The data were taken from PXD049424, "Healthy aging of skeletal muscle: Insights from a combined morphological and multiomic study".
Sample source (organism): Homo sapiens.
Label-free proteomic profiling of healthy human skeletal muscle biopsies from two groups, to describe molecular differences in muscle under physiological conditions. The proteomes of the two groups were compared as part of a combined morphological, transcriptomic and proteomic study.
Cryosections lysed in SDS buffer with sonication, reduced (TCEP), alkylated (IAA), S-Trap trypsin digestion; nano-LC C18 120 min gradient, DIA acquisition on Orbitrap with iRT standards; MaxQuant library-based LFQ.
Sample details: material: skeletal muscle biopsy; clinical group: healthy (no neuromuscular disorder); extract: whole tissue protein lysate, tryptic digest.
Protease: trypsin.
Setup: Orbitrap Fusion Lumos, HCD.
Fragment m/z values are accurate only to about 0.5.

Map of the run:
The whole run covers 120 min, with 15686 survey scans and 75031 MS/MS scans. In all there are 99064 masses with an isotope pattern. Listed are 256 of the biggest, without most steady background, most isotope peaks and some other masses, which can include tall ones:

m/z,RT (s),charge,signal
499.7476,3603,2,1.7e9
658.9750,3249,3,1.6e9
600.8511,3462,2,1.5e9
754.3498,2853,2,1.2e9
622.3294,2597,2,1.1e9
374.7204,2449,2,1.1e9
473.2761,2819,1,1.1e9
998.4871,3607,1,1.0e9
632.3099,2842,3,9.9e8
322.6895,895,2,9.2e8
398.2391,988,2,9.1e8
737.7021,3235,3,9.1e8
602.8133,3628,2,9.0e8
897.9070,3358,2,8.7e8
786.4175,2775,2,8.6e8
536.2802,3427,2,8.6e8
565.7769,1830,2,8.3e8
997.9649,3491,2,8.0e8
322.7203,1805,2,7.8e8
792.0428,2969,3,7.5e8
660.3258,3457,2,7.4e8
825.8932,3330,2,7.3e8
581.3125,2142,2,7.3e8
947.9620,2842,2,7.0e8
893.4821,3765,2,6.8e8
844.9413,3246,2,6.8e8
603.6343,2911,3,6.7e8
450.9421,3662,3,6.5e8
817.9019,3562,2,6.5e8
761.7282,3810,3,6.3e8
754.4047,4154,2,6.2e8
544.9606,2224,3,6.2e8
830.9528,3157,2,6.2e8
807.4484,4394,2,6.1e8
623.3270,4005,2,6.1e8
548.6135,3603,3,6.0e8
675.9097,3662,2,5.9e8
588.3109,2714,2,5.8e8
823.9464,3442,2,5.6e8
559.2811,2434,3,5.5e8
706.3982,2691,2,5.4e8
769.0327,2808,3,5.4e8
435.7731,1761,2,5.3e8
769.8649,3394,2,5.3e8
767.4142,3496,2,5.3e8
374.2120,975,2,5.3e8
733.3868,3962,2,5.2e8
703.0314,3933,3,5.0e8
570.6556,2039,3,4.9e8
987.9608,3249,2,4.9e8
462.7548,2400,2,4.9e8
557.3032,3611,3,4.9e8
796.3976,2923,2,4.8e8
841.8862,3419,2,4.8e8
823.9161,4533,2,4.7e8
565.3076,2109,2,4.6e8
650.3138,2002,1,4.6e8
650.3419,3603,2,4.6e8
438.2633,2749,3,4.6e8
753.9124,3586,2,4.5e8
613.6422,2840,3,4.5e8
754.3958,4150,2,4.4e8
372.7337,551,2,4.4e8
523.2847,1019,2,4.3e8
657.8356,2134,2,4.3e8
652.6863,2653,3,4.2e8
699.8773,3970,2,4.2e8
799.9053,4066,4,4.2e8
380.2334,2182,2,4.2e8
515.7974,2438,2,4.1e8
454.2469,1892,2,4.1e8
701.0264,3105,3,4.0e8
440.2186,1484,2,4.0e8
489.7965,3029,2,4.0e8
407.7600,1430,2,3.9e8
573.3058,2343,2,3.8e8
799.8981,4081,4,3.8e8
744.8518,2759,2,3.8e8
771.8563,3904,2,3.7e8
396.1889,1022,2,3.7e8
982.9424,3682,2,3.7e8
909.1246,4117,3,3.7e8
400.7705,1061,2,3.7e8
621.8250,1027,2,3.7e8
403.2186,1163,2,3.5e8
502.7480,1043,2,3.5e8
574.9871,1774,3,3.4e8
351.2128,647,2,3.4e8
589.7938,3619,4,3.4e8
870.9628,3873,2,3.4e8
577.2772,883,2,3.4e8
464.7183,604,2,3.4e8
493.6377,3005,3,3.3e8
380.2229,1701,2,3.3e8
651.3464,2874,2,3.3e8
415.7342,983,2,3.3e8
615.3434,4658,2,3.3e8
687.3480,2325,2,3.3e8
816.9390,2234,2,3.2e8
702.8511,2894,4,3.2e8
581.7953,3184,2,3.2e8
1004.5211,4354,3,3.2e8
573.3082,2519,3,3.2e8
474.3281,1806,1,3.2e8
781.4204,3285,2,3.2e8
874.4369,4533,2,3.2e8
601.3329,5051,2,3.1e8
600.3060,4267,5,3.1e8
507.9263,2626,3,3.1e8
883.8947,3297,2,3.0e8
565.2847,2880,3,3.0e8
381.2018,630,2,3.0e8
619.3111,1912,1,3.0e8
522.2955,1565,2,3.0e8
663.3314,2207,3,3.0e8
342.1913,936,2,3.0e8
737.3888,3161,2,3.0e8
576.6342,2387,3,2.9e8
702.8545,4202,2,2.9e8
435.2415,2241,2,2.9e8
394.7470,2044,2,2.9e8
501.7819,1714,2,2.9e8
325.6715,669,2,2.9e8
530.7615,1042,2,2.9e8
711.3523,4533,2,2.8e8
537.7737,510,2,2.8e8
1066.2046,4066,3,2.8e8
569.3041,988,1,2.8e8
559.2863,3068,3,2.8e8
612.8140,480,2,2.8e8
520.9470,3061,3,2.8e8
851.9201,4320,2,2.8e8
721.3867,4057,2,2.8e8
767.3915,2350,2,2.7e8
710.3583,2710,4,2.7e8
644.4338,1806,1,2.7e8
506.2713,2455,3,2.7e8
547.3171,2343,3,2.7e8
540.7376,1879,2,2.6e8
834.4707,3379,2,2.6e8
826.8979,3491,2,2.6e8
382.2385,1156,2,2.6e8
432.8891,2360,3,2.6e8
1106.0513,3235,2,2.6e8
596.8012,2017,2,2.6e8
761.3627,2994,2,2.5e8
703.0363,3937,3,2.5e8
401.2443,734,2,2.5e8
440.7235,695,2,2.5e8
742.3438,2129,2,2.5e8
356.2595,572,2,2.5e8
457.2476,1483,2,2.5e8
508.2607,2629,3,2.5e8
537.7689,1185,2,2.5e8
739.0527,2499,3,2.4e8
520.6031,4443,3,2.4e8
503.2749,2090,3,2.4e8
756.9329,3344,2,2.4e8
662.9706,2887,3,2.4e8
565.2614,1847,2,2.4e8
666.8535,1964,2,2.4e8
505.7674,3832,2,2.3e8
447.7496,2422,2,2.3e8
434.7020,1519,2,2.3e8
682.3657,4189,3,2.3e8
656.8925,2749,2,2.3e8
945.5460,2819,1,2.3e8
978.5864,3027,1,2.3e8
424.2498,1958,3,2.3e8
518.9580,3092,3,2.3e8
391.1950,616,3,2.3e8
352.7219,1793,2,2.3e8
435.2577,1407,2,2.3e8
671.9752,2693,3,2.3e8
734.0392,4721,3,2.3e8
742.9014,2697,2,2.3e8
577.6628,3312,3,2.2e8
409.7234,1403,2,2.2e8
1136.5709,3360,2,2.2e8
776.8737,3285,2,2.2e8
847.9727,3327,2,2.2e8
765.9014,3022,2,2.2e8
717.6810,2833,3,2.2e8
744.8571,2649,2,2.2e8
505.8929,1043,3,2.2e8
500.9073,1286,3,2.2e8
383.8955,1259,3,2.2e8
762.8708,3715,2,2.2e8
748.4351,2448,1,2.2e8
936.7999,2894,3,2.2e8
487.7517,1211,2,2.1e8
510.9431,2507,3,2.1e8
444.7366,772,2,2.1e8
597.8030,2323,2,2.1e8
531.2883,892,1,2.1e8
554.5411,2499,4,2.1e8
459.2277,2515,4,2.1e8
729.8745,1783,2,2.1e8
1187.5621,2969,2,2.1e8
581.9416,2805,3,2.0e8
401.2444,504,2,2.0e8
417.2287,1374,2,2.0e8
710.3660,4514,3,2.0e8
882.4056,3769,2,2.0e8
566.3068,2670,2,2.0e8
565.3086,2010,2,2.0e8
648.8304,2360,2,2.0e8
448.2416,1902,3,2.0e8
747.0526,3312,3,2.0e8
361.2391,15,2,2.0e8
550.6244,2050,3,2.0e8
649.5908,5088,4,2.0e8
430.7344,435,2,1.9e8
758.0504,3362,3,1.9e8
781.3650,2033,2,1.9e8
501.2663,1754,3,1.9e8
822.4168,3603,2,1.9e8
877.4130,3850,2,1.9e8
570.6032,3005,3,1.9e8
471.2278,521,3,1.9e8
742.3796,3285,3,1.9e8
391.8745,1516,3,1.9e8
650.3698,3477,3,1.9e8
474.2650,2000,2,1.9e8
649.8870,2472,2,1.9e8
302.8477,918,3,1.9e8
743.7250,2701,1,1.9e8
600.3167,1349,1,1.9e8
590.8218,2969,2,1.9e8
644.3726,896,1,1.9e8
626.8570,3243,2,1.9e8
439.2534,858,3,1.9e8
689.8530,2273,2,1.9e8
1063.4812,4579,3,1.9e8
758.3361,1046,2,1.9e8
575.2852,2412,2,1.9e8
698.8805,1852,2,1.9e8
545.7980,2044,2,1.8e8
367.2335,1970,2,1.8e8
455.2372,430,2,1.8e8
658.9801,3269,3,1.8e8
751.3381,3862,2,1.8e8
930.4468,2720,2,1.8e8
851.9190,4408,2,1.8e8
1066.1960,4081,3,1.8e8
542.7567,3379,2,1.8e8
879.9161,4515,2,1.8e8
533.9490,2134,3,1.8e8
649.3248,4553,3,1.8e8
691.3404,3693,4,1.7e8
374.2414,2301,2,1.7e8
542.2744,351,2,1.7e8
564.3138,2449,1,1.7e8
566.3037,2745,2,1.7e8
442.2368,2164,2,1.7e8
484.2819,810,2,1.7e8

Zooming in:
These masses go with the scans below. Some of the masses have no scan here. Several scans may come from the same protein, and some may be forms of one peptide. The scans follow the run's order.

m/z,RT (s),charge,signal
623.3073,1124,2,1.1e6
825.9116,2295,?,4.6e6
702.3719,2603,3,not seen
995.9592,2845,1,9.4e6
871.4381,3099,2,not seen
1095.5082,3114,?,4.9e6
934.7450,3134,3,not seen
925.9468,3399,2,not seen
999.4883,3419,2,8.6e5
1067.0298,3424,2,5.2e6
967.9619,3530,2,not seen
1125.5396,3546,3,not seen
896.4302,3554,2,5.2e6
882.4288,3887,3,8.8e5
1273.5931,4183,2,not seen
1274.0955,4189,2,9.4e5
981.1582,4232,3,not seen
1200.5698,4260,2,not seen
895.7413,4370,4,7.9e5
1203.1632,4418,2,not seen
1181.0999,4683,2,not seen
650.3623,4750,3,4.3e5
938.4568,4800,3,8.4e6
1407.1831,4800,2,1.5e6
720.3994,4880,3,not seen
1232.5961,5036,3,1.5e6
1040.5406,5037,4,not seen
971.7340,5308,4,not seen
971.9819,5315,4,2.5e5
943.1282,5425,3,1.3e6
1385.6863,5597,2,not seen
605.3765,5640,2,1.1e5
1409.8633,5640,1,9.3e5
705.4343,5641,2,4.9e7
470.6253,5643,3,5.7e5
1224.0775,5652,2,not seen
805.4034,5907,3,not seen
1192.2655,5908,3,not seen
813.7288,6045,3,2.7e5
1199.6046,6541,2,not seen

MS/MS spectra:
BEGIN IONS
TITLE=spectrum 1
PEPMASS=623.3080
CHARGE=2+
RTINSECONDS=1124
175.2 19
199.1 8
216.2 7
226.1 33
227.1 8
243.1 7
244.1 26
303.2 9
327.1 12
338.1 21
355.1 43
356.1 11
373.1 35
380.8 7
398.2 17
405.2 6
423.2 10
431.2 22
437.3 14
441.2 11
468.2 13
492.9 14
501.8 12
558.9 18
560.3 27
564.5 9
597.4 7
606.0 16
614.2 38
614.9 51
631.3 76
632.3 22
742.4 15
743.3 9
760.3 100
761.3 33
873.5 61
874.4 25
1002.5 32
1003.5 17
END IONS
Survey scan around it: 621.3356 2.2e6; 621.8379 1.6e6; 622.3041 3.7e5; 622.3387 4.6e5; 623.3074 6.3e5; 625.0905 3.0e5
Best candidate: QM[Oxidation]GGQLLEEPK [uncertain, 60%]; alternatively QM[Oxidation]GGQLELEPK [outside chance, 5%]
From: Netrin receptor UNC5C (UNC5C, O95185), if the peptide is right
Ion assignments for the first candidate:
226.1 y2-H2O
244.1 y2
373.1 y3
597.4 y5-H2O
614.2 precursor-H2O^2
631.3 b6
632.3 b6 M+1
873.5 b8
874.4 b8 M+1
1002.5 b9
1003.5 b9 M+1

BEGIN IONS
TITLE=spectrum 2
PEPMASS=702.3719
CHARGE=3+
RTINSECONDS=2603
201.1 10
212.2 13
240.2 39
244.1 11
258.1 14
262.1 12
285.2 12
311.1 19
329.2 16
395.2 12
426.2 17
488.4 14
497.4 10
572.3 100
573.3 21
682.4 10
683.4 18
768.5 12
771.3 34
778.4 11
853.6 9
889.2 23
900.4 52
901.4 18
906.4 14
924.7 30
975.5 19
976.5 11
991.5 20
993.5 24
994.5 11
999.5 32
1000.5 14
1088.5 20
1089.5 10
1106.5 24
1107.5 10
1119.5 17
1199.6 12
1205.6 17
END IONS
Best candidate: GSLAAVAHAQSLVEAQPNVDK [secure, 99%]
From: 2-oxoglutarate dehydrogenase complex component E1 (OGDH, Q02218)
Ion assignments:
240.2 b3-H2O
244.1 y2-H2O
258.1 b3
262.1 y2
311.1 b4-H2O
329.2 b4
488.4 b11-H2O^2
497.4 b11^2
572.3 y5
573.3 y5 M+1
682.4 y6-H2O
683.4 y20^3 or y6-NH3
768.5 y14^2
771.3 y7
778.4 b9
853.6 y16^2
889.2 y17^2
900.4 y8
901.4 y8 M+1
906.4 b10
924.7 y18^2
975.5 b11-H2O
976.5 b11-H2O M+1
993.5 b11
994.5 b11 M+1
999.5 y9
1000.5 y9 M+1
1106.5 b12
1107.5 b12 M+1
1199.6 y11
1205.6 b13

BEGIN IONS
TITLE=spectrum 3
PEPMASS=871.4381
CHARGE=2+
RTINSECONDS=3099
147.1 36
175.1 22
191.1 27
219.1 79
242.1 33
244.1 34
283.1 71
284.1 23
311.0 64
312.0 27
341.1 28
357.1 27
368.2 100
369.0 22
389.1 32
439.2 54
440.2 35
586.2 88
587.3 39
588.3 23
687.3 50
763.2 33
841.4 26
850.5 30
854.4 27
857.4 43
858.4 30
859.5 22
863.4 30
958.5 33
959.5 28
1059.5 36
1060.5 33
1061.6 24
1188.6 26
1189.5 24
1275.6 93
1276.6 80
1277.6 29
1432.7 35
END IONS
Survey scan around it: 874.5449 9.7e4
Best candidate: YFGVSETTGLTPDQVK [secure, 99%]
From: Sarcoplasmic/endoplasmic reticulum calcium ATPase 1 (ATP2A1, O14983)
Ion assignments:
147.1 y1
283.1 a2
311.0 b2
357.1 y3-NH3
368.2 b3
369.0 b3 M+1
439.2 a4
586.2 y5
587.3 y5 M+1
687.3 y6
857.4 y8
858.4 y8 M+1
863.4 precursor-NH3^2
958.5 y9
1059.5 y10
1188.6 y11
1189.5 y11 M+1
1275.6 y12
1276.6 y12 M+1

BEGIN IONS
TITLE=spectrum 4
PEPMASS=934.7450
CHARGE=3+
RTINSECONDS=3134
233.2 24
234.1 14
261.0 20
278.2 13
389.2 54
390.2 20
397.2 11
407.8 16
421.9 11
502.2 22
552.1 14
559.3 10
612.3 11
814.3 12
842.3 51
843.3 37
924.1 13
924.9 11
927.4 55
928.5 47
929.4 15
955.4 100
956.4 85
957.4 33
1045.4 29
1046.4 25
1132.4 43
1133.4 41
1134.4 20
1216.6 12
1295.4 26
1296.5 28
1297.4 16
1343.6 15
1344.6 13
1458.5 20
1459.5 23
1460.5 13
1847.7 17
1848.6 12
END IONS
Best candidate: none found

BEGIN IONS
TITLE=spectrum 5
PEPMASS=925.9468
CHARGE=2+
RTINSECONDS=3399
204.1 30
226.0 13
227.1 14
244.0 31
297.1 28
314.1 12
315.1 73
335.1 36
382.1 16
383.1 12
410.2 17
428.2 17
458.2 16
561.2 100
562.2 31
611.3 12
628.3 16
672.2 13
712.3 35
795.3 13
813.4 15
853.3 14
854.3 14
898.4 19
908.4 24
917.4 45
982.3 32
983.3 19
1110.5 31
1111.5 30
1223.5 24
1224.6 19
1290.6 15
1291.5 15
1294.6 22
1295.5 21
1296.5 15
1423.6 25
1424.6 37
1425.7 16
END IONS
Best candidate: ENAIEALKEYEPEMGK [secure, 99%]
From: Sarcoplasmic/endoplasmic reticulum calcium ATPase 1 (ATP2A1, O14983) (or a close relative)
Ion assignments:
204.1 y2
226.0 b2-H2O
227.1 b2-NH3
244.0 b2
297.1 b3-H2O
315.1 b3
335.1 y3
410.2 b4-H2O
428.2 b4
561.2 y5
562.2 y5 M+1
611.3 b6-NH3
628.3 b6
672.2 y6-H2O
712.3 y12^2
853.3 y7
982.3 y8
983.3 y8 M+1
1110.5 y9
1223.5 y10
1224.6 y10 M+1
1290.6 b11
1291.5 b11 M+1
1294.6 y11
1295.5 y11 M+1
1423.6 y12

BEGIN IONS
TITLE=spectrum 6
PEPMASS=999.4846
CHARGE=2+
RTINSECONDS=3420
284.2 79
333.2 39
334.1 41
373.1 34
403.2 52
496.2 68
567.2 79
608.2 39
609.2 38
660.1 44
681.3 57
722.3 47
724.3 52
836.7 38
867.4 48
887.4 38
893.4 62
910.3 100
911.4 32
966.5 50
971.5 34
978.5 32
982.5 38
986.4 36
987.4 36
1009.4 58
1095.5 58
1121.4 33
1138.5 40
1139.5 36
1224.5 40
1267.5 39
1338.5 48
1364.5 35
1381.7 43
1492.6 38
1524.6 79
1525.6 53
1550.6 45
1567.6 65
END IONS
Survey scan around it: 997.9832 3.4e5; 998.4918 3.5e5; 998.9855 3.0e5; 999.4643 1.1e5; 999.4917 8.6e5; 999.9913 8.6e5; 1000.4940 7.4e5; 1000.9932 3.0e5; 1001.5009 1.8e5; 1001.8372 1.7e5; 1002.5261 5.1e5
Best candidate: IGIFGENEEVADR[Deamidated]AYTGR [probable, 90%]
From: Sarcoplasmic/endoplasmic reticulum calcium ATPase 1 (ATP2A1, O14983)
Ion assignments:
284.2 b3
333.2 y3
403.2 a4
496.2 y4
567.2 y5
724.3 y6
910.3 y8
911.4 y8 M+1
1009.4 y9
1138.5 y10
1139.5 y10 M+1
1267.5 y11
1381.7 y12
1567.6 y14

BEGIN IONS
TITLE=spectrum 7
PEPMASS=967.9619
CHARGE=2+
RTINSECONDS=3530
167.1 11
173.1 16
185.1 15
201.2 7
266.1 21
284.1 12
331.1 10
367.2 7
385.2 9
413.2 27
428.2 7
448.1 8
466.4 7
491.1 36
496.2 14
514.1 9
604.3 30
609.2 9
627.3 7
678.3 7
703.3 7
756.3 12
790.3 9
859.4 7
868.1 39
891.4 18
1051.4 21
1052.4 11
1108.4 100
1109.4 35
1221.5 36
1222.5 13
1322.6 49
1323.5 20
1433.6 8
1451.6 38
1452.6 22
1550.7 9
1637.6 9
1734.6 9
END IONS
Best candidate: SLPSVETLGC[Carbamidomethyl]TSVIC[Carbamidomethyl]SD[Dehydrated]K [favoured, 65%]; alternatively SLPSVETLGC[Carbamidomethyl]TSVIC[Carbamidomethyl]S[Dehydrated]DK [outside chance, 25%]
From: Sarcoplasmic/endoplasmic reticulum calcium ATPase 1 (ATP2A1, O14983) (or a close relative)
Ion assignments for the first candidate:
173.1 a2
201.2 b2
331.1 y3
367.2 b4-H2O
385.2 b4
466.4 b5-H2O
491.1 y4
604.3 y5
703.3 y6
790.3 y7
868.1 y16^2
891.4 y8
1051.4 y9
1052.4 y9 M+1
1108.4 y10
1109.4 y10 M+1
1221.5 y11
1222.5 y11 M+1
1322.6 y12
1323.5 y12 M+1
1433.6 y13-H2O
1451.6 y13
1452.6 y13 M+1
1550.7 y14
1637.6 y15
1734.6 y16

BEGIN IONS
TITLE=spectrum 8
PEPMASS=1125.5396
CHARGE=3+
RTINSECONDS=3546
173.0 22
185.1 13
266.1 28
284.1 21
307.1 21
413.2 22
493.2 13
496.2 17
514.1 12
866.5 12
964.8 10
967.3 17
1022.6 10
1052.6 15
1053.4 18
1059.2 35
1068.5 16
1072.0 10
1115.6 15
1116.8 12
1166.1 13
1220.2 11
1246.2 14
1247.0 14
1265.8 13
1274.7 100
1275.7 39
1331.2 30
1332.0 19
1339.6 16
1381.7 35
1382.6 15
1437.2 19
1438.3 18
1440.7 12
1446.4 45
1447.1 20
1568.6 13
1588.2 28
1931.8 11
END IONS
Best candidate: SLPSVETLGC[Carbamidomethyl]TSVIC[Carbamidomethyl]SDKTGTLTTNQMSVC[Carbamidomethyl]K [secure, 99%]
From: Sarcoplasmic/endoplasmic reticulum calcium ATPase 1 (ATP2A1, O14983)
Ion assignments:
173.0 a2
307.1 y2
493.2 y4
866.5 y7 or b9-H2O
964.8 y26^3
967.3 y8
1022.6 y18^2
1059.2 y29^3
1068.5 y9
1072.0 y19^2
1115.6 y20^2
1166.1 y21^2
1246.2 y22^2 or b24-H2O^2
1274.7 y23^2
1331.2 y24^2
1339.6 y12
1381.7 y25^2
1437.2 y26-H2O^2
1440.7 y13
1446.4 y26^2
1568.6 y14
1588.2 y29^2

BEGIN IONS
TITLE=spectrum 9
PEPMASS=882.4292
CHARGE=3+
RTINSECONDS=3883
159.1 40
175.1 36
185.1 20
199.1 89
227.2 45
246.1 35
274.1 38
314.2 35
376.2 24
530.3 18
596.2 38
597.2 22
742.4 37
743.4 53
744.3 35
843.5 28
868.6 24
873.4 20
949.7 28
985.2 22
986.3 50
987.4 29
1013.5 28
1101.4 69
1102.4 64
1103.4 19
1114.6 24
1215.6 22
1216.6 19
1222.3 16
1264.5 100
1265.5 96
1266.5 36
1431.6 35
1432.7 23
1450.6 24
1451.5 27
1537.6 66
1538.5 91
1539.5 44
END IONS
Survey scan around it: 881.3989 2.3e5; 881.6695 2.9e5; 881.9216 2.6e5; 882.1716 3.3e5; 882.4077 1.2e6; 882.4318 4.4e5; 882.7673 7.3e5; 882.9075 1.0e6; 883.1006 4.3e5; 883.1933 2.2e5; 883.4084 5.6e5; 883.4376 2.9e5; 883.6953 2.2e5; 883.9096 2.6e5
Best candidate: TTEECLAYFGVSETTGLTPDQVKR [probable, 90%]
From: Sarcoplasmic/endoplasmic reticulum calcium ATPase 1 (ATP2A1, O14983)
Ion assignments:
175.1 y1
185.1 b2-H2O
314.2 b3-H2O
530.3 y4
742.4 y6
843.5 y7
949.7 y17^2
985.2 y18^2
1013.5 y9
1114.6 y10
1215.6 y11
1216.6 y11 M+1
1222.3 y22^2
1431.6 y13
1432.7 y13 M+1

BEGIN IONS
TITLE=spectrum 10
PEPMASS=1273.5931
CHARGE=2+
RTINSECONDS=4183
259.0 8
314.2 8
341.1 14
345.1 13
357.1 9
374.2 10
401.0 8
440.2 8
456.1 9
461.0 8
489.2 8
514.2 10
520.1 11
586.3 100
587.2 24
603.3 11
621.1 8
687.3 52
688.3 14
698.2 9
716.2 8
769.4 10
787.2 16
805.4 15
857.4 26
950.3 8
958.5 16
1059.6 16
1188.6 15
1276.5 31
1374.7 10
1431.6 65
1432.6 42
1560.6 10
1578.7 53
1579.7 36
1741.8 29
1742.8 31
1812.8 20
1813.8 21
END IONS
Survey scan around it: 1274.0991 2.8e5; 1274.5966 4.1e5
Compared with scan 3, the neutral mass is about 804.31 Da heavier. The peaks in common include scan 3's y5, y6, y8, y9, y10 and y11.
Best candidate: TTEEC[Carbamidomethyl]LAYFGVSETTGLTPDQVK [probable, 90%]
From: Sarcoplasmic/endoplasmic reticulum calcium ATPase 1 (ATP2A1, O14983)
Ion assignments:
314.2 b3-H2O
357.1 y3-NH3
374.2 y3
461.0 b4
489.2 y4
586.3 y5
587.2 y5 M+1
603.3 b5-H2O
621.1 b5
687.3 y6
688.3 y6 M+1
716.2 b6-H2O
787.2 b7-H2O
805.4 b7
857.4 y8
950.3 b8-H2O
958.5 y9
1059.6 y10
1188.6 y11
1374.7 y13
1431.6 y14
1432.6 y14 M+1
1560.6 a14 or y15-H2O
1578.7 y15
1579.7 y15 M+1
1741.8 y16
1742.8 y16 M+1
1812.8 y17
1813.8 y17 M+1

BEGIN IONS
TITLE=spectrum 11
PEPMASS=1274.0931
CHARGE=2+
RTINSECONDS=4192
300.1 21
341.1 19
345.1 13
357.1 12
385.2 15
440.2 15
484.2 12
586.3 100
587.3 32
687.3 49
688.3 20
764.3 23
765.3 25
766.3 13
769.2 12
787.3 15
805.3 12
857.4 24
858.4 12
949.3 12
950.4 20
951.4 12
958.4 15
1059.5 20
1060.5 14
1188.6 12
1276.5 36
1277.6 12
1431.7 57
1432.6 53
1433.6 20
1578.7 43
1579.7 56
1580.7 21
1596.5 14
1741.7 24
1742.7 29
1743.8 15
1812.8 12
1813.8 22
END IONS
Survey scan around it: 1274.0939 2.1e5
Best candidate: none found

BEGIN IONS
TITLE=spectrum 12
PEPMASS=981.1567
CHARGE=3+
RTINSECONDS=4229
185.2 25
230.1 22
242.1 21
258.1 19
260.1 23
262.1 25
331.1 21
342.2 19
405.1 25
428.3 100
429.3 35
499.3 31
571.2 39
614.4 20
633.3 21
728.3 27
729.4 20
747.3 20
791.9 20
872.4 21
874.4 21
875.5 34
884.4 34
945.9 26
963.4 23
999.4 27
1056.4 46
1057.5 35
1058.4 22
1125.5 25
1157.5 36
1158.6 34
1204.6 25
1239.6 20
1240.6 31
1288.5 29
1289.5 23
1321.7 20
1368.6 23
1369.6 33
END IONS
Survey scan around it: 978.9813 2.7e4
Best candidate: KIVEYLQSYDEITAMTGDGVNDAPALK [secure, 99%]
From: Sarcoplasmic/endoplasmic reticulum calcium ATPase 1 (ATP2A1, O14983)
Ion assignments:
242.1 b2
260.1 y2
331.1 y3
428.3 y4
429.3 y4 M+1
499.3 y5
614.4 y6
633.3 b5
728.3 y7
791.9 b13^2
874.4 b7
884.4 y9
963.4 b17-NH3^2 or b17-H2O^2
999.4 y10
1056.4 y11
1057.5 y11 M+1
1157.5 y12
1239.6 b10
1288.5 y13
1289.5 y13 M+1
1368.6 b11

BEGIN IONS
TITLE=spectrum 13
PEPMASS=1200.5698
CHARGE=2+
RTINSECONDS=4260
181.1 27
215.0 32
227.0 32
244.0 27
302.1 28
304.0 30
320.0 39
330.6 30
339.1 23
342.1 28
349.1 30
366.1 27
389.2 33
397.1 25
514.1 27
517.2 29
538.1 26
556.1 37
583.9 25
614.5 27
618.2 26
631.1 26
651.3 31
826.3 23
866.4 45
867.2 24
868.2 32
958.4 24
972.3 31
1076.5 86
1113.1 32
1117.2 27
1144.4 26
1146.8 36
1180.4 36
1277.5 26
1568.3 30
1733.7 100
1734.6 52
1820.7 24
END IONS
Best candidate: unknown

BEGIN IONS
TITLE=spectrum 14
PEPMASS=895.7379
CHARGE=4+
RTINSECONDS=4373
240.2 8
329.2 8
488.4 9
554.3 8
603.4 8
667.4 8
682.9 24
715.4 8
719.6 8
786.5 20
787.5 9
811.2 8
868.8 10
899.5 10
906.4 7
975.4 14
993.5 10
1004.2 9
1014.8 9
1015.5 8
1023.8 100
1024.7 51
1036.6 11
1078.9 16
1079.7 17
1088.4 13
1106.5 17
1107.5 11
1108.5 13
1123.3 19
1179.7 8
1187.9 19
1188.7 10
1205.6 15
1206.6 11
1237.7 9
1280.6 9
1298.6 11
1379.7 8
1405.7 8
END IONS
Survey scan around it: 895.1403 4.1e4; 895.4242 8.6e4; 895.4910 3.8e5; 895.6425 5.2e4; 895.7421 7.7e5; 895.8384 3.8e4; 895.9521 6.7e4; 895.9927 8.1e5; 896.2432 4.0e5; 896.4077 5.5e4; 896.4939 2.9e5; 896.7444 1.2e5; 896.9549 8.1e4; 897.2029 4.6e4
Best candidate: GSLAAVAHAQSLVEAQPNVDKLVEDHLAVQSLIR picked at isotope +1 [favoured, 75%]; alternatively GSLAAVAHAQSLVEAQPN[Deamidated]VDKLVEDHLAVQSLIR [outside chance, 10%]
From: 2-oxoglutarate dehydrogenase complex component E1 (OGDH, Q02218), if the peptide is right
Ion assignments for the first candidate:
240.2 b3-H2O
329.2 b4
488.4 y4 or b11-H2O^2
554.3 b12^2
603.4 b13^2
682.9 y18^3
715.4 y6
786.5 y7
787.5 y7 M+1
811.2 y14^2
899.5 y8
906.4 b10
975.4 b11-H2O or y17^2
993.5 b11
1004.2 y27^3
1014.8 y18-H2O^2
1023.8 y18^2
1036.6 y9
1106.5 b12
1107.5 b12 M+1
1123.3 y20^2
1187.9 y21^2
1205.6 b13 or b24-H2O^2
1280.6 y11
1379.7 y12
1405.7 b15

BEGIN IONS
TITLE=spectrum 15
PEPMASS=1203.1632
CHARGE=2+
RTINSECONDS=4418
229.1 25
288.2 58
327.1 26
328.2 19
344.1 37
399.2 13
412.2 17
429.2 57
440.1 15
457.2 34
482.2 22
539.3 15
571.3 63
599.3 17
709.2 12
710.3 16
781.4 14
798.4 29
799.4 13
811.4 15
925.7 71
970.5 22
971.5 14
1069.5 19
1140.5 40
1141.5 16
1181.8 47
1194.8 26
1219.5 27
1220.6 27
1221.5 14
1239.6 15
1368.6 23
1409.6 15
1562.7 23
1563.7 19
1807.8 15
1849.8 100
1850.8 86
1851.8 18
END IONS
Best candidate: AR[Deamidated]DIVPGDIVEVAVGDKVPADIR [uncertain, 45%]; alternatively AR[Deamidated]DIVPGDIVEVAVGDKVPADLR [uncertain, 45%]
From: Sarcoplasmic/endoplasmic reticulum calcium ATPase 1 (ATP2A1, O14983) (or a close relative)
Ion assignments for the first candidate:
229.1 b2
288.2 y2
327.1 b3-NH3
344.1 b3
429.2 a4
440.1 b4-NH3
457.2 b4
539.3 b5-NH3
571.3 y5
710.3 b7
781.4 y7-NH3
798.4 y7
799.4 y7 M+1
925.7 y18^2
970.5 y9
971.5 y9 M+1
1069.5 y10
1140.5 y11
1141.5 y11 M+1
1239.6 y12
1368.6 y13
1562.7 y15-H2O
1563.7 y15-H2O M+1
1849.8 y18
1850.8 y18 M+1

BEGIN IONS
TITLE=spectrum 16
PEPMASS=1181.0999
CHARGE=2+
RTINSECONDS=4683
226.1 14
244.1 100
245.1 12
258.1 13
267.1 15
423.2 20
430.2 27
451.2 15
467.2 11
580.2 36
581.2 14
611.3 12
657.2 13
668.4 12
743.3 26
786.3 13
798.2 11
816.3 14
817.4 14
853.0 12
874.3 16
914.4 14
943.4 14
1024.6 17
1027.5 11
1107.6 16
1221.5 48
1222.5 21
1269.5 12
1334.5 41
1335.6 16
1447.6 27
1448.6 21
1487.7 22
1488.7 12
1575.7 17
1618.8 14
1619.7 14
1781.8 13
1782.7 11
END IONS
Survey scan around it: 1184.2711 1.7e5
Best candidate: LSLHEYMSMELLQEAGVSVPK [secure, 99%]
From: Succinate--CoA ligase [ADP-forming] subunit beta, mitochondrial (SUCLA2, Q9P2R7)
Ion assignments:
226.1 y2-H2O
244.1 y2
423.2 a4
430.2 y4
451.2 b4
580.2 b5
581.2 b5 M+1
611.3 b10^2
657.2 y7
743.3 b6
786.3 y8
853.0 b14^2
874.3 b7
914.4 y9
943.4 b8-H2O
1024.6 y18^2
1027.5 y10
1221.5 b10
1222.5 b10 M+1
1334.5 b11
1335.6 b11 M+1
1447.6 b12
1448.6 b12 M+1
1487.7 y14
1488.7 y14 M+1
1575.7 b13
1618.8 y15
1619.7 y15 M+1
1781.8 y16
1782.7 y16 M+1

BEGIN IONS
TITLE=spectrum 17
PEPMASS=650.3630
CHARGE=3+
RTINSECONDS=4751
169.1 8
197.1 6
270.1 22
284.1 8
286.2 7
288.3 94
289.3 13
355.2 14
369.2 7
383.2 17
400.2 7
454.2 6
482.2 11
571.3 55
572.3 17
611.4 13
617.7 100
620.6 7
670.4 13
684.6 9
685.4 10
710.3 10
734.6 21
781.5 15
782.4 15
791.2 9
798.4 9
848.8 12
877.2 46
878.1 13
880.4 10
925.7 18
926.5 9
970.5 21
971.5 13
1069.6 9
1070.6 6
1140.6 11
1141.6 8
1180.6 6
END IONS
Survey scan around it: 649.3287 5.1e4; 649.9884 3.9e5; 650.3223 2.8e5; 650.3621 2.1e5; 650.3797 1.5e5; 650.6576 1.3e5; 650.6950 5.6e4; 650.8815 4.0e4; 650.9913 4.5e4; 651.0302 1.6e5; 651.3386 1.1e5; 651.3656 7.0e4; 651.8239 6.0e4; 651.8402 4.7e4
Best candidate: VPGDIVEVAVGDKVPADIR [uncertain, 50%]; alternatively VPGDIVEVAVGDKVPADLR [uncertain, 50%]
From: Sarcoplasmic/endoplasmic reticulum calcium ATPase 1 (ATP2A1, O14983) (or a close relative)
Ion assignments for the first candidate:
169.1 a2
197.1 b2
270.1 y2-H2O
286.2 y5^2
288.3 y2
369.2 b4
400.2 y7^2
454.2 a5
482.2 b5
571.3 y5
572.3 y5 M+1
611.4 y12-H2O^2 or y18-H2O^3
617.7 y18^3
620.6 y12^2
670.4 y6
710.3 b7
734.6 y14^2
781.5 y7-NH3
791.2 y15^2
798.4 y7
848.8 y16^2
877.2 y17^2
880.4 b9
925.7 y18^2
970.5 y9
971.5 y9 M+1
1069.6 y10
1070.6 y10 M+1
1140.6 y11
1141.6 y11 M+1

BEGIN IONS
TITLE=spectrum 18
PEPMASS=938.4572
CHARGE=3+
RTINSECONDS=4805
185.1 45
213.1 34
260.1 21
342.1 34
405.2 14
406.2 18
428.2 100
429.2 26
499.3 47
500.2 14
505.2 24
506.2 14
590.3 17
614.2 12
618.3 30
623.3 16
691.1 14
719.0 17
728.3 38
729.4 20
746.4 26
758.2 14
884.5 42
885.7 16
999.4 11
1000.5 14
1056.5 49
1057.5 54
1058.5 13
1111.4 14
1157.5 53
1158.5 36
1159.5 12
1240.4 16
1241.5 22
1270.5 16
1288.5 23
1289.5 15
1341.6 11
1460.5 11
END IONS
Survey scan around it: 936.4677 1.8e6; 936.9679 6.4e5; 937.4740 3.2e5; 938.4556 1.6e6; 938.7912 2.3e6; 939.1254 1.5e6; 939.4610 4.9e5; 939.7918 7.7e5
Relative to scan 12, the neutral mass is about 128.10 Da lighter. Shared peaks include scan 12's y5, y6, y7, y9, y10, y11, y12 and y13. Shifted by that mass: scan 12's b5 to 505.2 (b4 here), b7 to 746.4 (b6 here), b10 to 1111.4 (b9 here), b11 to 1240.4 (b10 here).
Best candidate: IVEYLQSYDEITAMTGDGVNDAPALK [secure, 99%]
From: Sarcoplasmic/endoplasmic reticulum calcium ATPase 1 (ATP2A1, O14983)
Ion assignments:
185.1 a2
213.1 b2
260.1 y2
342.1 b3
428.2 y4
429.2 y4 M+1
499.3 y5
500.2 y5 M+1
505.2 b4
590.3 a5
614.2 y6
618.3 b5
728.3 y7
729.4 y7 M+1
746.4 b6
884.5 y9
999.4 y10
1056.5 y11
1111.4 b9
1157.5 y12
1158.5 y12 M+1
1240.4 b10
1288.5 y13
1289.5 y13 M+1
1341.6 y14-H2O or y25-H2O^2
1460.5 y15

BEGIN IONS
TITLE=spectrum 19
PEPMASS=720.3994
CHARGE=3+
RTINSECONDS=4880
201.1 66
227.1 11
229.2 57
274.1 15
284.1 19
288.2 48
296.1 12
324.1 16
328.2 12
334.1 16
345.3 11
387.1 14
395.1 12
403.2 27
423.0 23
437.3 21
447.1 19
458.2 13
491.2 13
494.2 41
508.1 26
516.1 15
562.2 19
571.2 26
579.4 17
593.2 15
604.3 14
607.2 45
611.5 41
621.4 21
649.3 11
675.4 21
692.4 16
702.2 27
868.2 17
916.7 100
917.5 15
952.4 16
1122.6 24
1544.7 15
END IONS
Best candidate: DIVPGDIVEVAVGD[Dehydrated]KVPADIR [uncertain, 40%]; alternatively DIVPGDIVEVAVGD[Dehydrated]KVPADLR [uncertain, 40%]
From: Sarcoplasmic/endoplasmic reticulum calcium ATPase 1 (ATP2A1, O14983) (or a close relative)
Ion assignments for the first candidate:
201.1 a2
229.2 b2
288.2 y2
328.2 b3
403.2 y3
562.2 y11^2
571.2 y5
579.4 y17^3 or b6-H2O
604.3 b12^2
611.5 y12^2
692.4 b7-H2O
868.2 y17^2
916.7 y18^2
952.4 y9
1122.6 y11

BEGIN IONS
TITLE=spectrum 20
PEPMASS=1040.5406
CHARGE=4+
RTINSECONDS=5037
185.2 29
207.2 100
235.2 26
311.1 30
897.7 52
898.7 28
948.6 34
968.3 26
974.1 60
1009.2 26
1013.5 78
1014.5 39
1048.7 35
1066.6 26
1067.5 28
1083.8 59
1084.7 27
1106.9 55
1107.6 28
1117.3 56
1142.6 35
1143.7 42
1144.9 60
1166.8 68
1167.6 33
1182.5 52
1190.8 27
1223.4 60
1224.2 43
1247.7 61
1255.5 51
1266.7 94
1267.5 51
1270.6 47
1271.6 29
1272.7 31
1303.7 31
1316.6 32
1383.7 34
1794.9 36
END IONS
Best candidate: SFQGPVLIGSSHGGVNIEDVAAE[Methyl]SPEAIIKEPIDIEEGIK [outside chance, 30%]
From: Succinate--CoA ligase [ADP-forming] subunit beta, mitochondrial (SUCLA2, Q9P2R7), if the peptide is right
Ion assignments:
207.2 a2
235.2 b2
897.7 y16^2
1013.5 y9
1014.5 y9 M+1
1083.8 y20^2
1106.9 y32^3
1142.6 y10
1190.8 y22^2
1247.7 y36^3
1255.5 y23^2
1266.7 y37^3
1270.6 y11
1271.6 y11 M+1
1383.7 y12

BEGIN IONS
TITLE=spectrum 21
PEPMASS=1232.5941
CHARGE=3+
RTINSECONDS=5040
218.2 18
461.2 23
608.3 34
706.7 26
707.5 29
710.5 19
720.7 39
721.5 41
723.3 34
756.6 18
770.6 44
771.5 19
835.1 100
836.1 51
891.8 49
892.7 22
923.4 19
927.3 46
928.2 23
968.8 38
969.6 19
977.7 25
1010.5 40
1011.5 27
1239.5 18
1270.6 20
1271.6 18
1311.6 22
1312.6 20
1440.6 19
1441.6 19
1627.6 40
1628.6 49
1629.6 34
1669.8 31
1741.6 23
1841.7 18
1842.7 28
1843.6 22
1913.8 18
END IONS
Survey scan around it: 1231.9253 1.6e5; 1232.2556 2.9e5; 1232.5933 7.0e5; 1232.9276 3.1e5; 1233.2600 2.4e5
Best candidate: NDKPVRPGQYDGLVELATICALCNDSSLDFNEAK [secure, 99%]
From: Sarcoplasmic/endoplasmic reticulum calcium ATPase 1 (ATP2A1, O14983)
Ion assignments:
218.2 y2
461.2 y4
608.3 y5
710.5 b6
720.7 b13^2
723.3 y6
770.6 b14^2
835.1 b15^2
891.8 b16^2
923.4 y8
927.3 b17^2
977.7 b18^2
1010.5 y9
1011.5 y9 M+1
1239.5 y11
1270.6 b11
1271.6 b11 M+1
1440.6 b13
1441.6 b13 M+1
1669.8 y31^2

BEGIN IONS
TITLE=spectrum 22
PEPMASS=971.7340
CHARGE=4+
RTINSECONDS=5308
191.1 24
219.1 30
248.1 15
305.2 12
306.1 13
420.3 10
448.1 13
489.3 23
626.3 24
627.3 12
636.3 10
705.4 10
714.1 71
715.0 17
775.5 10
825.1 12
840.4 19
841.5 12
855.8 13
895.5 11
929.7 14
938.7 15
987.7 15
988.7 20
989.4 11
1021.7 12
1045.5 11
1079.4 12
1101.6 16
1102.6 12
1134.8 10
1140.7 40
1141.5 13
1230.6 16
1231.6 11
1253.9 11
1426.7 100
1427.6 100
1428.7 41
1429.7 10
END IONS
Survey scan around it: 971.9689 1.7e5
Best candidate: SMSC[Carbamidomethyl]PSTGLTEDILTHIGNVASSVPVENFTIHGGLSR [probable, 90%]
From: 2-oxoglutarate dehydrogenase complex component E1 (OGDH, Q02218)
Ion assignments:
191.1 a2
219.1 b2
306.1 b3
448.1 b4-H2O
489.3 y5
626.3 y6
627.3 y6 M+1
714.1 y13^2
840.4 y8
841.5 y8 M+1
988.7 y28^3
1045.5 y30^3
1101.6 y10
1102.6 y10 M+1
1140.7 y33^3
1230.6 y11
1231.6 y11 M+1
1426.7 y13
1427.6 y13 M+1

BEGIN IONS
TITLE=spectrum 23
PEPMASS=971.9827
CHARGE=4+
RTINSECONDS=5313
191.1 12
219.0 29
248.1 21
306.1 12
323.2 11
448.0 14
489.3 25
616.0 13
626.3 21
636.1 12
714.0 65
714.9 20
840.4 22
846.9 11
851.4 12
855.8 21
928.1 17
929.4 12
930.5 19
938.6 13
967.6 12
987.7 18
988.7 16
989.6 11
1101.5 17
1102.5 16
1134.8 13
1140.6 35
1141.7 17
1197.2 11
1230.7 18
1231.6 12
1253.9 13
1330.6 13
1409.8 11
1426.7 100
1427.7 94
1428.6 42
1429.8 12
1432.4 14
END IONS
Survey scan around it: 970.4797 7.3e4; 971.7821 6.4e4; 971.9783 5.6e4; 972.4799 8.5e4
Best candidate: SMSC[Carbamidomethyl]PSTGLTEDILTHIGNVASSVPVENFTIHGGLSR picked at isotope +1 [uncertain, 60%]; alternatively SMSC[Carbamidomethyl]PSTGLTEDILTHIGNVASSVPVEN[Deamidated]FTIHGGLSR [outside chance, 15%]; alternatively SMSC[Carbamidomethyl]PSTGLTEDILTHIGN[Deamidated]VASSVPVENFTIHGGLSR [outside chance, 5%]
From: 2-oxoglutarate dehydrogenase complex component E1 (OGDH, Q02218)
Ion assignments for the first candidate:
191.1 a2
219.0 b2
306.1 b3
448.0 b4-H2O
489.3 y5
616.0 y11^2
626.3 y6
714.0 y13^2
840.4 y8
1101.5 y10
1140.6 y33^3
1230.7 y11
1231.6 y11 M+1
1426.7 y13
1427.7 y13 M+1

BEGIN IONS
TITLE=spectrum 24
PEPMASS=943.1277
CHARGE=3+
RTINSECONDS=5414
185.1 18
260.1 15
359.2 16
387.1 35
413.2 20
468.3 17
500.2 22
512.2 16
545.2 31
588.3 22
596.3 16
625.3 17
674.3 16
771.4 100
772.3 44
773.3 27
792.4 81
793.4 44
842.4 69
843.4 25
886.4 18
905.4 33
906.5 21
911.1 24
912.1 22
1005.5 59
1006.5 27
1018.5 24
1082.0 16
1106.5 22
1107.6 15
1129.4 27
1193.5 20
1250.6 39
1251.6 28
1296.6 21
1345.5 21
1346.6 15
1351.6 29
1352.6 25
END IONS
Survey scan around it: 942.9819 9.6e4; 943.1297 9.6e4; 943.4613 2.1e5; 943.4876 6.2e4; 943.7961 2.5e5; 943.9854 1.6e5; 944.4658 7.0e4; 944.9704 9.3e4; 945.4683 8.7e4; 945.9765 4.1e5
Best candidate: VDGDIC[Carbamidomethyl]LLNEFSITGSTYAPEGEVLK [secure, 99%]
From: Sarcoplasmic/endoplasmic reticulum calcium ATPase 1 (ATP2A1, O14983)
Ion assignments:
260.1 y2
359.2 y3
387.1 b4
500.2 b5
545.2 y5
674.3 y6
771.4 y7
772.3 y7 M+1
842.4 y8
843.4 y8 M+1
886.4 b8
905.4 y17-H2O^2
1005.5 y9
1006.5 y9 M+1
1106.5 y10
1107.6 y10 M+1
1129.4 b10
1193.5 y11
1250.6 y12
1251.6 y12 M+1
1345.5 b12-H2O
1351.6 y13
1352.6 y13 M+1

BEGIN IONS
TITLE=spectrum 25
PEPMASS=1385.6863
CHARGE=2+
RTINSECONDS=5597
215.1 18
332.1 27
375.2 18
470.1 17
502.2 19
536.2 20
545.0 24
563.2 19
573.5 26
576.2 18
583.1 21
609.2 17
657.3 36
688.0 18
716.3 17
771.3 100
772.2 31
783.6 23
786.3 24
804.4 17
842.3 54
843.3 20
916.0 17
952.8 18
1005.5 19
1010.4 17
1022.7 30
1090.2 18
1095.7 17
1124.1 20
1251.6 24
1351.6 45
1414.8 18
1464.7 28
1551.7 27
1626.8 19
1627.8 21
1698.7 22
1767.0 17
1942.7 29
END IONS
Relative to scan 24, the neutral mass is about 57.00 Da lighter. Shared peaks include scan 24's y5, y7, y8, y9 and y13.
Best candidate: VDGDICLLNEFSITGSTYAPEGEVLK [probable, 90%]
From: Sarcoplasmic/endoplasmic reticulum calcium ATPase 1 (ATP2A1, O14983)
Ion assignments:
215.1 b2
470.1 y4-H2O
545.0 y5
657.3 y6-NH3
716.3 b7
771.3 y7
772.2 y7 M+1
842.3 y8
843.3 y8 M+1
1005.5 y9
1351.6 y13
1464.7 y14
1551.7 y15
1698.7 y16

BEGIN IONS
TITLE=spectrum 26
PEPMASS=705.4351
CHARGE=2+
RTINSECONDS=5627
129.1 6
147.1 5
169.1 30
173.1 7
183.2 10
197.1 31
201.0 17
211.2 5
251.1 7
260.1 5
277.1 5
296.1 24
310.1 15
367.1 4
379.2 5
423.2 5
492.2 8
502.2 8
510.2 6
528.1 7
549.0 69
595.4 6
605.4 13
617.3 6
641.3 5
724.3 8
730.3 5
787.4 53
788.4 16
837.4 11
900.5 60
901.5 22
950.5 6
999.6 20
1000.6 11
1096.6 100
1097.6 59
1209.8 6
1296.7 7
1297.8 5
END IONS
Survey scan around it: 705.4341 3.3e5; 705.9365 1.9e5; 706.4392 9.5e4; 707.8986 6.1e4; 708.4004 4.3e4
Best candidate: ISLPVIGLDEILK [secure, 99%]
From: Sarcoplasmic/endoplasmic reticulum calcium ATPase 1 (ATP2A1, O14983)
Ion assignments:
129.1 y1-H2O
147.1 y1
173.1 a2
183.2 b2-H2O
201.0 b2
260.1 y2
296.1 b3-H2O
492.2 b5-H2O
502.2 y4
510.2 b5
549.0 y10^2
595.4 a6
605.4 b6-H2O or y11^2
617.3 y5
730.3 y6
787.4 y7
788.4 y7 M+1
900.5 y8
901.5 y8 M+1
999.6 y9
1000.6 y9 M+1
1096.6 y10
1097.6 y10 M+1
1209.8 y11
1296.7 y12
1297.8 y12 M+1

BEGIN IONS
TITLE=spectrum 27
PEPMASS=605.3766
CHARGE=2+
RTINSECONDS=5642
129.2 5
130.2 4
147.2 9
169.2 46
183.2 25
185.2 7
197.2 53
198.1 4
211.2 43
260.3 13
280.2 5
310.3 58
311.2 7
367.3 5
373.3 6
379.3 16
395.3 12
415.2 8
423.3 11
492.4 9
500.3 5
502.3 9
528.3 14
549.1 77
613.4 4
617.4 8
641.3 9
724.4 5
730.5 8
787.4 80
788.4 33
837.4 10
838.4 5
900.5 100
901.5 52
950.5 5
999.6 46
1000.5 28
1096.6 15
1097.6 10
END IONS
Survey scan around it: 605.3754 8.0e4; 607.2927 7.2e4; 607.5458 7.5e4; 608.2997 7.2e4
Against scan 26, this peptide measures about 200.12 Da lighter. The two peak together, so the shorter may have broken off the longer in the ion source. Recurring here: that scan's y4, y5, y6, y7, y8, y9, y10 and y10^2. Moved by the same mass: that scan's b5 to 310.3 (b3 here).
Best candidate: LPVIGLDEILK [secure, 99%]
From: Sarcoplasmic/endoplasmic reticulum calcium ATPase 1 (ATP2A1, O14983)
Ion assignments:
129.2 y1-H2O
147.2 y1
183.2 a2
211.2 b2
260.3 y2
310.3 b3
373.3 y3
395.3 a4
423.3 b4
500.3 y9^2
502.3 y4
549.1 y10^2
617.4 y5
730.5 y6
787.4 y7
788.4 y7 M+1
837.4 b8
838.4 b8 M+1
900.5 y8
901.5 y8 M+1
950.5 b9
999.6 y9
1000.5 y9 M+1
1096.6 y10
1097.6 y10 M+1

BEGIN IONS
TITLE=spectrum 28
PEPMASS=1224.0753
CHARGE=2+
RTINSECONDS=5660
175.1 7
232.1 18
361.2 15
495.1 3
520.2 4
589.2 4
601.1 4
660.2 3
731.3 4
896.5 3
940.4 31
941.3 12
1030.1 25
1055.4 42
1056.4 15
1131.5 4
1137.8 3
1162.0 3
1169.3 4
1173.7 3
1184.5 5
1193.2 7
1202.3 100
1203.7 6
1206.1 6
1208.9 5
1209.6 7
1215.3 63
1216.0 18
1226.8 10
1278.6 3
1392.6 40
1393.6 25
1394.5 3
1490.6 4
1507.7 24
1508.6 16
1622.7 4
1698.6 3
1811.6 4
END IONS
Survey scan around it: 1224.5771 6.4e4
Best candidate: TASEMVLADDNFSTIVAAVEEGR, carrying a sodium ion in place of a proton (+21.982 Da) at an undetermined site [probable, 90%]
From: Sarcoplasmic/endoplasmic reticulum calcium ATPase 1 (ATP2A1, O14983) (or a close relative)
Ion assignments:
175.1 y1
232.1 y2 or a3
361.2 y3
520.2 b5
589.2 y5
601.1 b6-H2O
660.2 y6
731.3 y7
940.4 b9
941.3 b9 M+1
1030.1 y19^2
1055.4 b10
1056.4 b10 M+1
1131.5 y11
1169.3 b11
1173.7 y22^2
1215.3 precursor-H2O^2
1278.6 y12
1392.6 y13
1393.6 y13 M+1
1490.6 y14-NH3
1507.7 y14
1508.6 y14 M+1

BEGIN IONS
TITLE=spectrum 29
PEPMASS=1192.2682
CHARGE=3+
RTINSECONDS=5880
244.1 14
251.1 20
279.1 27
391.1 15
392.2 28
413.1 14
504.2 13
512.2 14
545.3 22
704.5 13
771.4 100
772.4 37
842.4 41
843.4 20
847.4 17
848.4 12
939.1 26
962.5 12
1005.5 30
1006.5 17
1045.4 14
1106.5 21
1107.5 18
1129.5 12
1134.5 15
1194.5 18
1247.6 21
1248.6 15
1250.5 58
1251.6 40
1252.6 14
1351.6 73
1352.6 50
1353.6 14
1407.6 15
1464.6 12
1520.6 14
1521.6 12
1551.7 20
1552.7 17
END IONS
Compared with scan 24, the neutral mass is about 747.42 Da heavier. Shared peaks include that scan's y5, y7, y8, y9, y10, y12 and y13. Moved by the same mass: that scan's b4 to 1134.5 (b10 here), b5 to 1247.6 (b11 here).
Best candidate: MFIIDKVDGDIC[Carbamidomethyl]LLNEFSITGSTYAPEGEVLK [probable, 90%]
From: Sarcoplasmic/endoplasmic reticulum calcium ATPase 1 (ATP2A1, O14983)
Ion assignments:
251.1 a2
279.1 b2
392.2 b3
545.3 y5
704.5 b12^2
771.4 y7
772.4 y7 M+1
842.4 y8
843.4 y8 M+1
847.4 b7
848.4 b7 M+1
939.1 b16^2
962.5 b8
1005.5 y9
1006.5 y9 M+1
1106.5 y10
1107.5 y10 M+1
1134.5 b10
1247.6 b11
1248.6 b11 M+1
1250.5 y12
1251.6 y12 M+1
1351.6 y13
1352.6 y13 M+1
1407.6 b12
1464.6 y14
1520.6 b13
1521.6 b13 M+1
1551.7 y15
1552.7 y15 M+1

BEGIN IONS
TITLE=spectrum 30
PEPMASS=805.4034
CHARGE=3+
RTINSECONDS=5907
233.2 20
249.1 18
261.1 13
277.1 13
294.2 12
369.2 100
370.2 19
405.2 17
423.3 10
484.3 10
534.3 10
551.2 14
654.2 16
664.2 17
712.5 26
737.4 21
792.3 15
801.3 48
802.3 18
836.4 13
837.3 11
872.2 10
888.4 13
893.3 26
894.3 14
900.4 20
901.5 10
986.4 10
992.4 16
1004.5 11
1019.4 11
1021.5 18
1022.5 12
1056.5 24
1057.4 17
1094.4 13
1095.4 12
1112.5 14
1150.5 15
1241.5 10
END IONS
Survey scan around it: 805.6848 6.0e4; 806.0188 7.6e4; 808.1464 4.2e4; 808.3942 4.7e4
Best candidate: FLEYETDLTFVGVVGM[Oxidation]LDPPR [probable, 90%]
From: Sarcoplasmic/endoplasmic reticulum calcium ATPase 1 (ATP2A1, O14983)
Ion assignments:
233.2 a2
261.1 b2
369.2 y3
370.2 y3 M+1
484.3 y4
654.2 a5
664.2 b5-H2O
801.3 y7
802.3 y7 M+1
836.4 b15^2
900.4 y8
901.5 y8 M+1
1056.5 y10
1057.4 y10 M+1
1094.4 b9-H2O
1112.5 b9

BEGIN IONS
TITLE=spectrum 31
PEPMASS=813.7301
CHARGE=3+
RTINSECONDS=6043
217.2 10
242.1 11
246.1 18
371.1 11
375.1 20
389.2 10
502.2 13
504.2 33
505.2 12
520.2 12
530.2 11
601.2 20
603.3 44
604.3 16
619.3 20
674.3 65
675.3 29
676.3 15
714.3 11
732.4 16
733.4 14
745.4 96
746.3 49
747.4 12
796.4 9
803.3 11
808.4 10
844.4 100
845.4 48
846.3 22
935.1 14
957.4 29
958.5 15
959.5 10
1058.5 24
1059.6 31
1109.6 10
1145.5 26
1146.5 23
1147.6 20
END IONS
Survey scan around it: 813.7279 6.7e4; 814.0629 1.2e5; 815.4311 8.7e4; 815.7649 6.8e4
Best candidate: TASEMVLADDNFSTIVAAVEEGR[Methyl] [favoured, 70%]; alternatively TASEMVLADDNFSTIVAAVEE[Methyl]GR [outside chance, 15%]
From: Sarcoplasmic/endoplasmic reticulum calcium ATPase 1 (ATP2A1, O14983) (or a close relative)
Ion assignments for the first candidate:
242.1 b3-H2O
246.1 y2
371.1 b4-H2O
375.1 y3
389.2 b4
502.2 b5-H2O
504.2 y4
505.2 y4 M+1
520.2 b5
601.2 b6-H2O
603.3 y5
604.3 y5 M+1
619.3 b6
674.3 y6
675.3 y6 M+1
714.3 b7-H2O
732.4 b7
745.4 y7
746.3 y7 M+1
803.3 b8
844.4 y8
845.4 y8 M+1
957.4 y9
958.5 y9 M+1
1058.5 y10
1145.5 y11
1146.5 y11 M+1

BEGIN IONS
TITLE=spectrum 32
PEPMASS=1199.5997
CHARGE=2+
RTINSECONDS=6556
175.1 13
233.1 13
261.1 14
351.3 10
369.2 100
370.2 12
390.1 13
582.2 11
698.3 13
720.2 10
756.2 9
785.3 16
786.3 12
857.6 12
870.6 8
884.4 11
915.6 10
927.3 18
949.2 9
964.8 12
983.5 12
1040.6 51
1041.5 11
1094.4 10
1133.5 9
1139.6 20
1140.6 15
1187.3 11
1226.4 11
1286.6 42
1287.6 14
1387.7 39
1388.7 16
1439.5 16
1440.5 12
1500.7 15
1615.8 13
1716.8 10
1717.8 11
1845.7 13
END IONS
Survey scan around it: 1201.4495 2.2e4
Against scan 30, this peptide measures about 16.00 Da lighter. Shared peaks include that scan's b2 and y3. Shifted by that mass: that scan's y7 to 785.3, y8 to 884.4, y10 to 1040.6.
Best candidate: FLEYETDLTFVGVVGMLDPPR [secure, 99%]
From: Sarcoplasmic/endoplasmic reticulum calcium ATPase 1 (ATP2A1, O14983)
Ion assignments:
175.1 y1
233.1 a2
261.1 b2
369.2 y3
370.2 y3 M+1
390.1 b3
785.3 y7
884.4 y8
983.5 y9
1040.6 y10
1041.5 y10 M+1
1094.4 b9-H2O
1139.6 y11
1140.6 y11 M+1
1286.6 y12
1287.6 y12 M+1
1387.7 y13
1388.7 y13 M+1
1500.7 y14
1615.8 y15
1716.8 y16
1717.8 y16 M+1
1845.7 y17

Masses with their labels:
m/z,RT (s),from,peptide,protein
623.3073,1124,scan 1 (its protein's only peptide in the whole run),QM[Oxidation]GGQLLEEPK (uncertain),"UNC5C, if the peptide is right (rests on one peptide)"
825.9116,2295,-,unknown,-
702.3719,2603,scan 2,GSLAAVAHAQSLVEAQPNVDK,OGDH
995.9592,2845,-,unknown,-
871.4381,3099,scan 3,YFGVSETTGLTPDQVK,ATP2A1
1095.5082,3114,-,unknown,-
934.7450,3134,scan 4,unknown,-
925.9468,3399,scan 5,ENAIEALKEYEPEMGK,ATP2A1 (or a close relative)
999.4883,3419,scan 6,IGIFGENEEVADR[Deamidated]AYTGR,ATP2A1
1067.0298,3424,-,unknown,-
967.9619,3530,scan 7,SLPSVETLGC[Carbamidomethyl]TSVIC[Carbamidomethyl]SD[Dehydrated]K (site uncertain),ATP2A1 (or a close relative)
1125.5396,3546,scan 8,SLPSVETLGC[Carbamidomethyl]TSVIC[Carbamidomethyl]SDKTGTLTTNQMSVC[Carbamidomethyl]K,ATP2A1
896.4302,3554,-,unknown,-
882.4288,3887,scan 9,TTEECLAYFGVSETTGLTPDQVKR,ATP2A1
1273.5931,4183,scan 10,TTEEC[Carbamidomethyl]LAYFGVSETTGLTPDQVK,ATP2A1
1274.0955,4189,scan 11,unknown,-
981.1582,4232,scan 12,KIVEYLQSYDEITAMTGDGVNDAPALK,ATP2A1
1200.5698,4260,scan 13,unknown,-
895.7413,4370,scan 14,GSLAAVAHAQSLVEAQPNVDKLVEDHLAVQSLIR picked at isotope +1 (uncertain),"OGDH, if the peptide is right"
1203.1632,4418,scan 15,AR[Deamidated]DIVPGDIVEVAVGDKVPADIR (I or L uncertain),ATP2A1 (or a close relative)
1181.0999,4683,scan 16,LSLHEYMSMELLQEAGVSVPK,SUCLA2
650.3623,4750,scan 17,VPGDIVEVAVGDKVPADIR (I or L uncertain),ATP2A1 (or a close relative)
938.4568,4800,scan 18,IVEYLQSYDEITAMTGDGVNDAPALK,ATP2A1
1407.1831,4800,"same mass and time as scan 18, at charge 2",IVEYLQSYDEITAMTGDGVNDAPALK,ATP2A1
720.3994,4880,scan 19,DIVPGDIVEVAVGD[Dehydrated]KVPADIR (I or L uncertain),ATP2A1 (or a close relative)
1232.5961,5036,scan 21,NDKPVRPGQYDGLVELATICALCNDSSLDFNEAK,ATP2A1
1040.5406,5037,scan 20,SFQGPVLIGSSHGGVNIEDVAAE[Methyl]SPEAIIKEPIDIEEGIK (only a guess),"SUCLA2, if the peptide is right"
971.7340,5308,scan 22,SMSC[Carbamidomethyl]PSTGLTEDILTHIGNVASSVPVENFTIHGGLSR,OGDH
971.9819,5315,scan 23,SMSC[Carbamidomethyl]PSTGLTEDILTHIGNVASSVPVENFTIHGGLSR picked at isotope +1 (modification uncertain),OGDH
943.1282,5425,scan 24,VDGDIC[Carbamidomethyl]LLNEFSITGSTYAPEGEVLK,ATP2A1
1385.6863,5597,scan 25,VDGDICLLNEFSITGSTYAPEGEVLK,ATP2A1
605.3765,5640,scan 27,LPVIGLDEILK,ATP2A1
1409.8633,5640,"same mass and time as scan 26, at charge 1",ISLPVIGLDEILK,ATP2A1
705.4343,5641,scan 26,ISLPVIGLDEILK,ATP2A1
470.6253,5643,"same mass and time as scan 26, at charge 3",ISLPVIGLDEILK,ATP2A1
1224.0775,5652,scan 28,TASEMVLADDNFSTIVAAVEEGR + a sodium ion in place of a proton (+21.982 Da) (site open),ATP2A1 (or a close relative)
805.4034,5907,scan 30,FLEYETDLTFVGVVGM[Oxidation]LDPPR,ATP2A1
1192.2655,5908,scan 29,MFIIDKVDGDIC[Carbamidomethyl]LLNEFSITGSTYAPEGEVLK,ATP2A1
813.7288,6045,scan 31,TASEMVLADDNFSTIVAAVEEGR[Methyl] (site uncertain),ATP2A1 (or a close relative)
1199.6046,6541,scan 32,FLEYETDLTFVGVVGMLDPPR,ATP2A1

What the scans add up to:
- Scans 2, 22 and 23: 2 peptides of 2-oxoglutarate dehydrogenase complex component E1 (OGDH, Q02218). These scans cover residues 102-122 and 601-637 of its 1023 residues. Scan 14 may belong here too.
- Scans 3, 5, 6, 7, 8, 9, 10, 12, 15, 17, 18, 19, 21, 24, 25, 26, 27, 28, 29, 30, 31 and 32: 19 peptides of Sarcoplasmic/endoplasmic reticulum calcium ATPase 1 (ATP2A1, O14983). These scans cover residues 8-31, 113-128, 142-164, 335-431, 584-604, 639-656, 686-712, 729-751 and 973-985 of its 1001 residues. 6 of the peptides could also come from a close relative.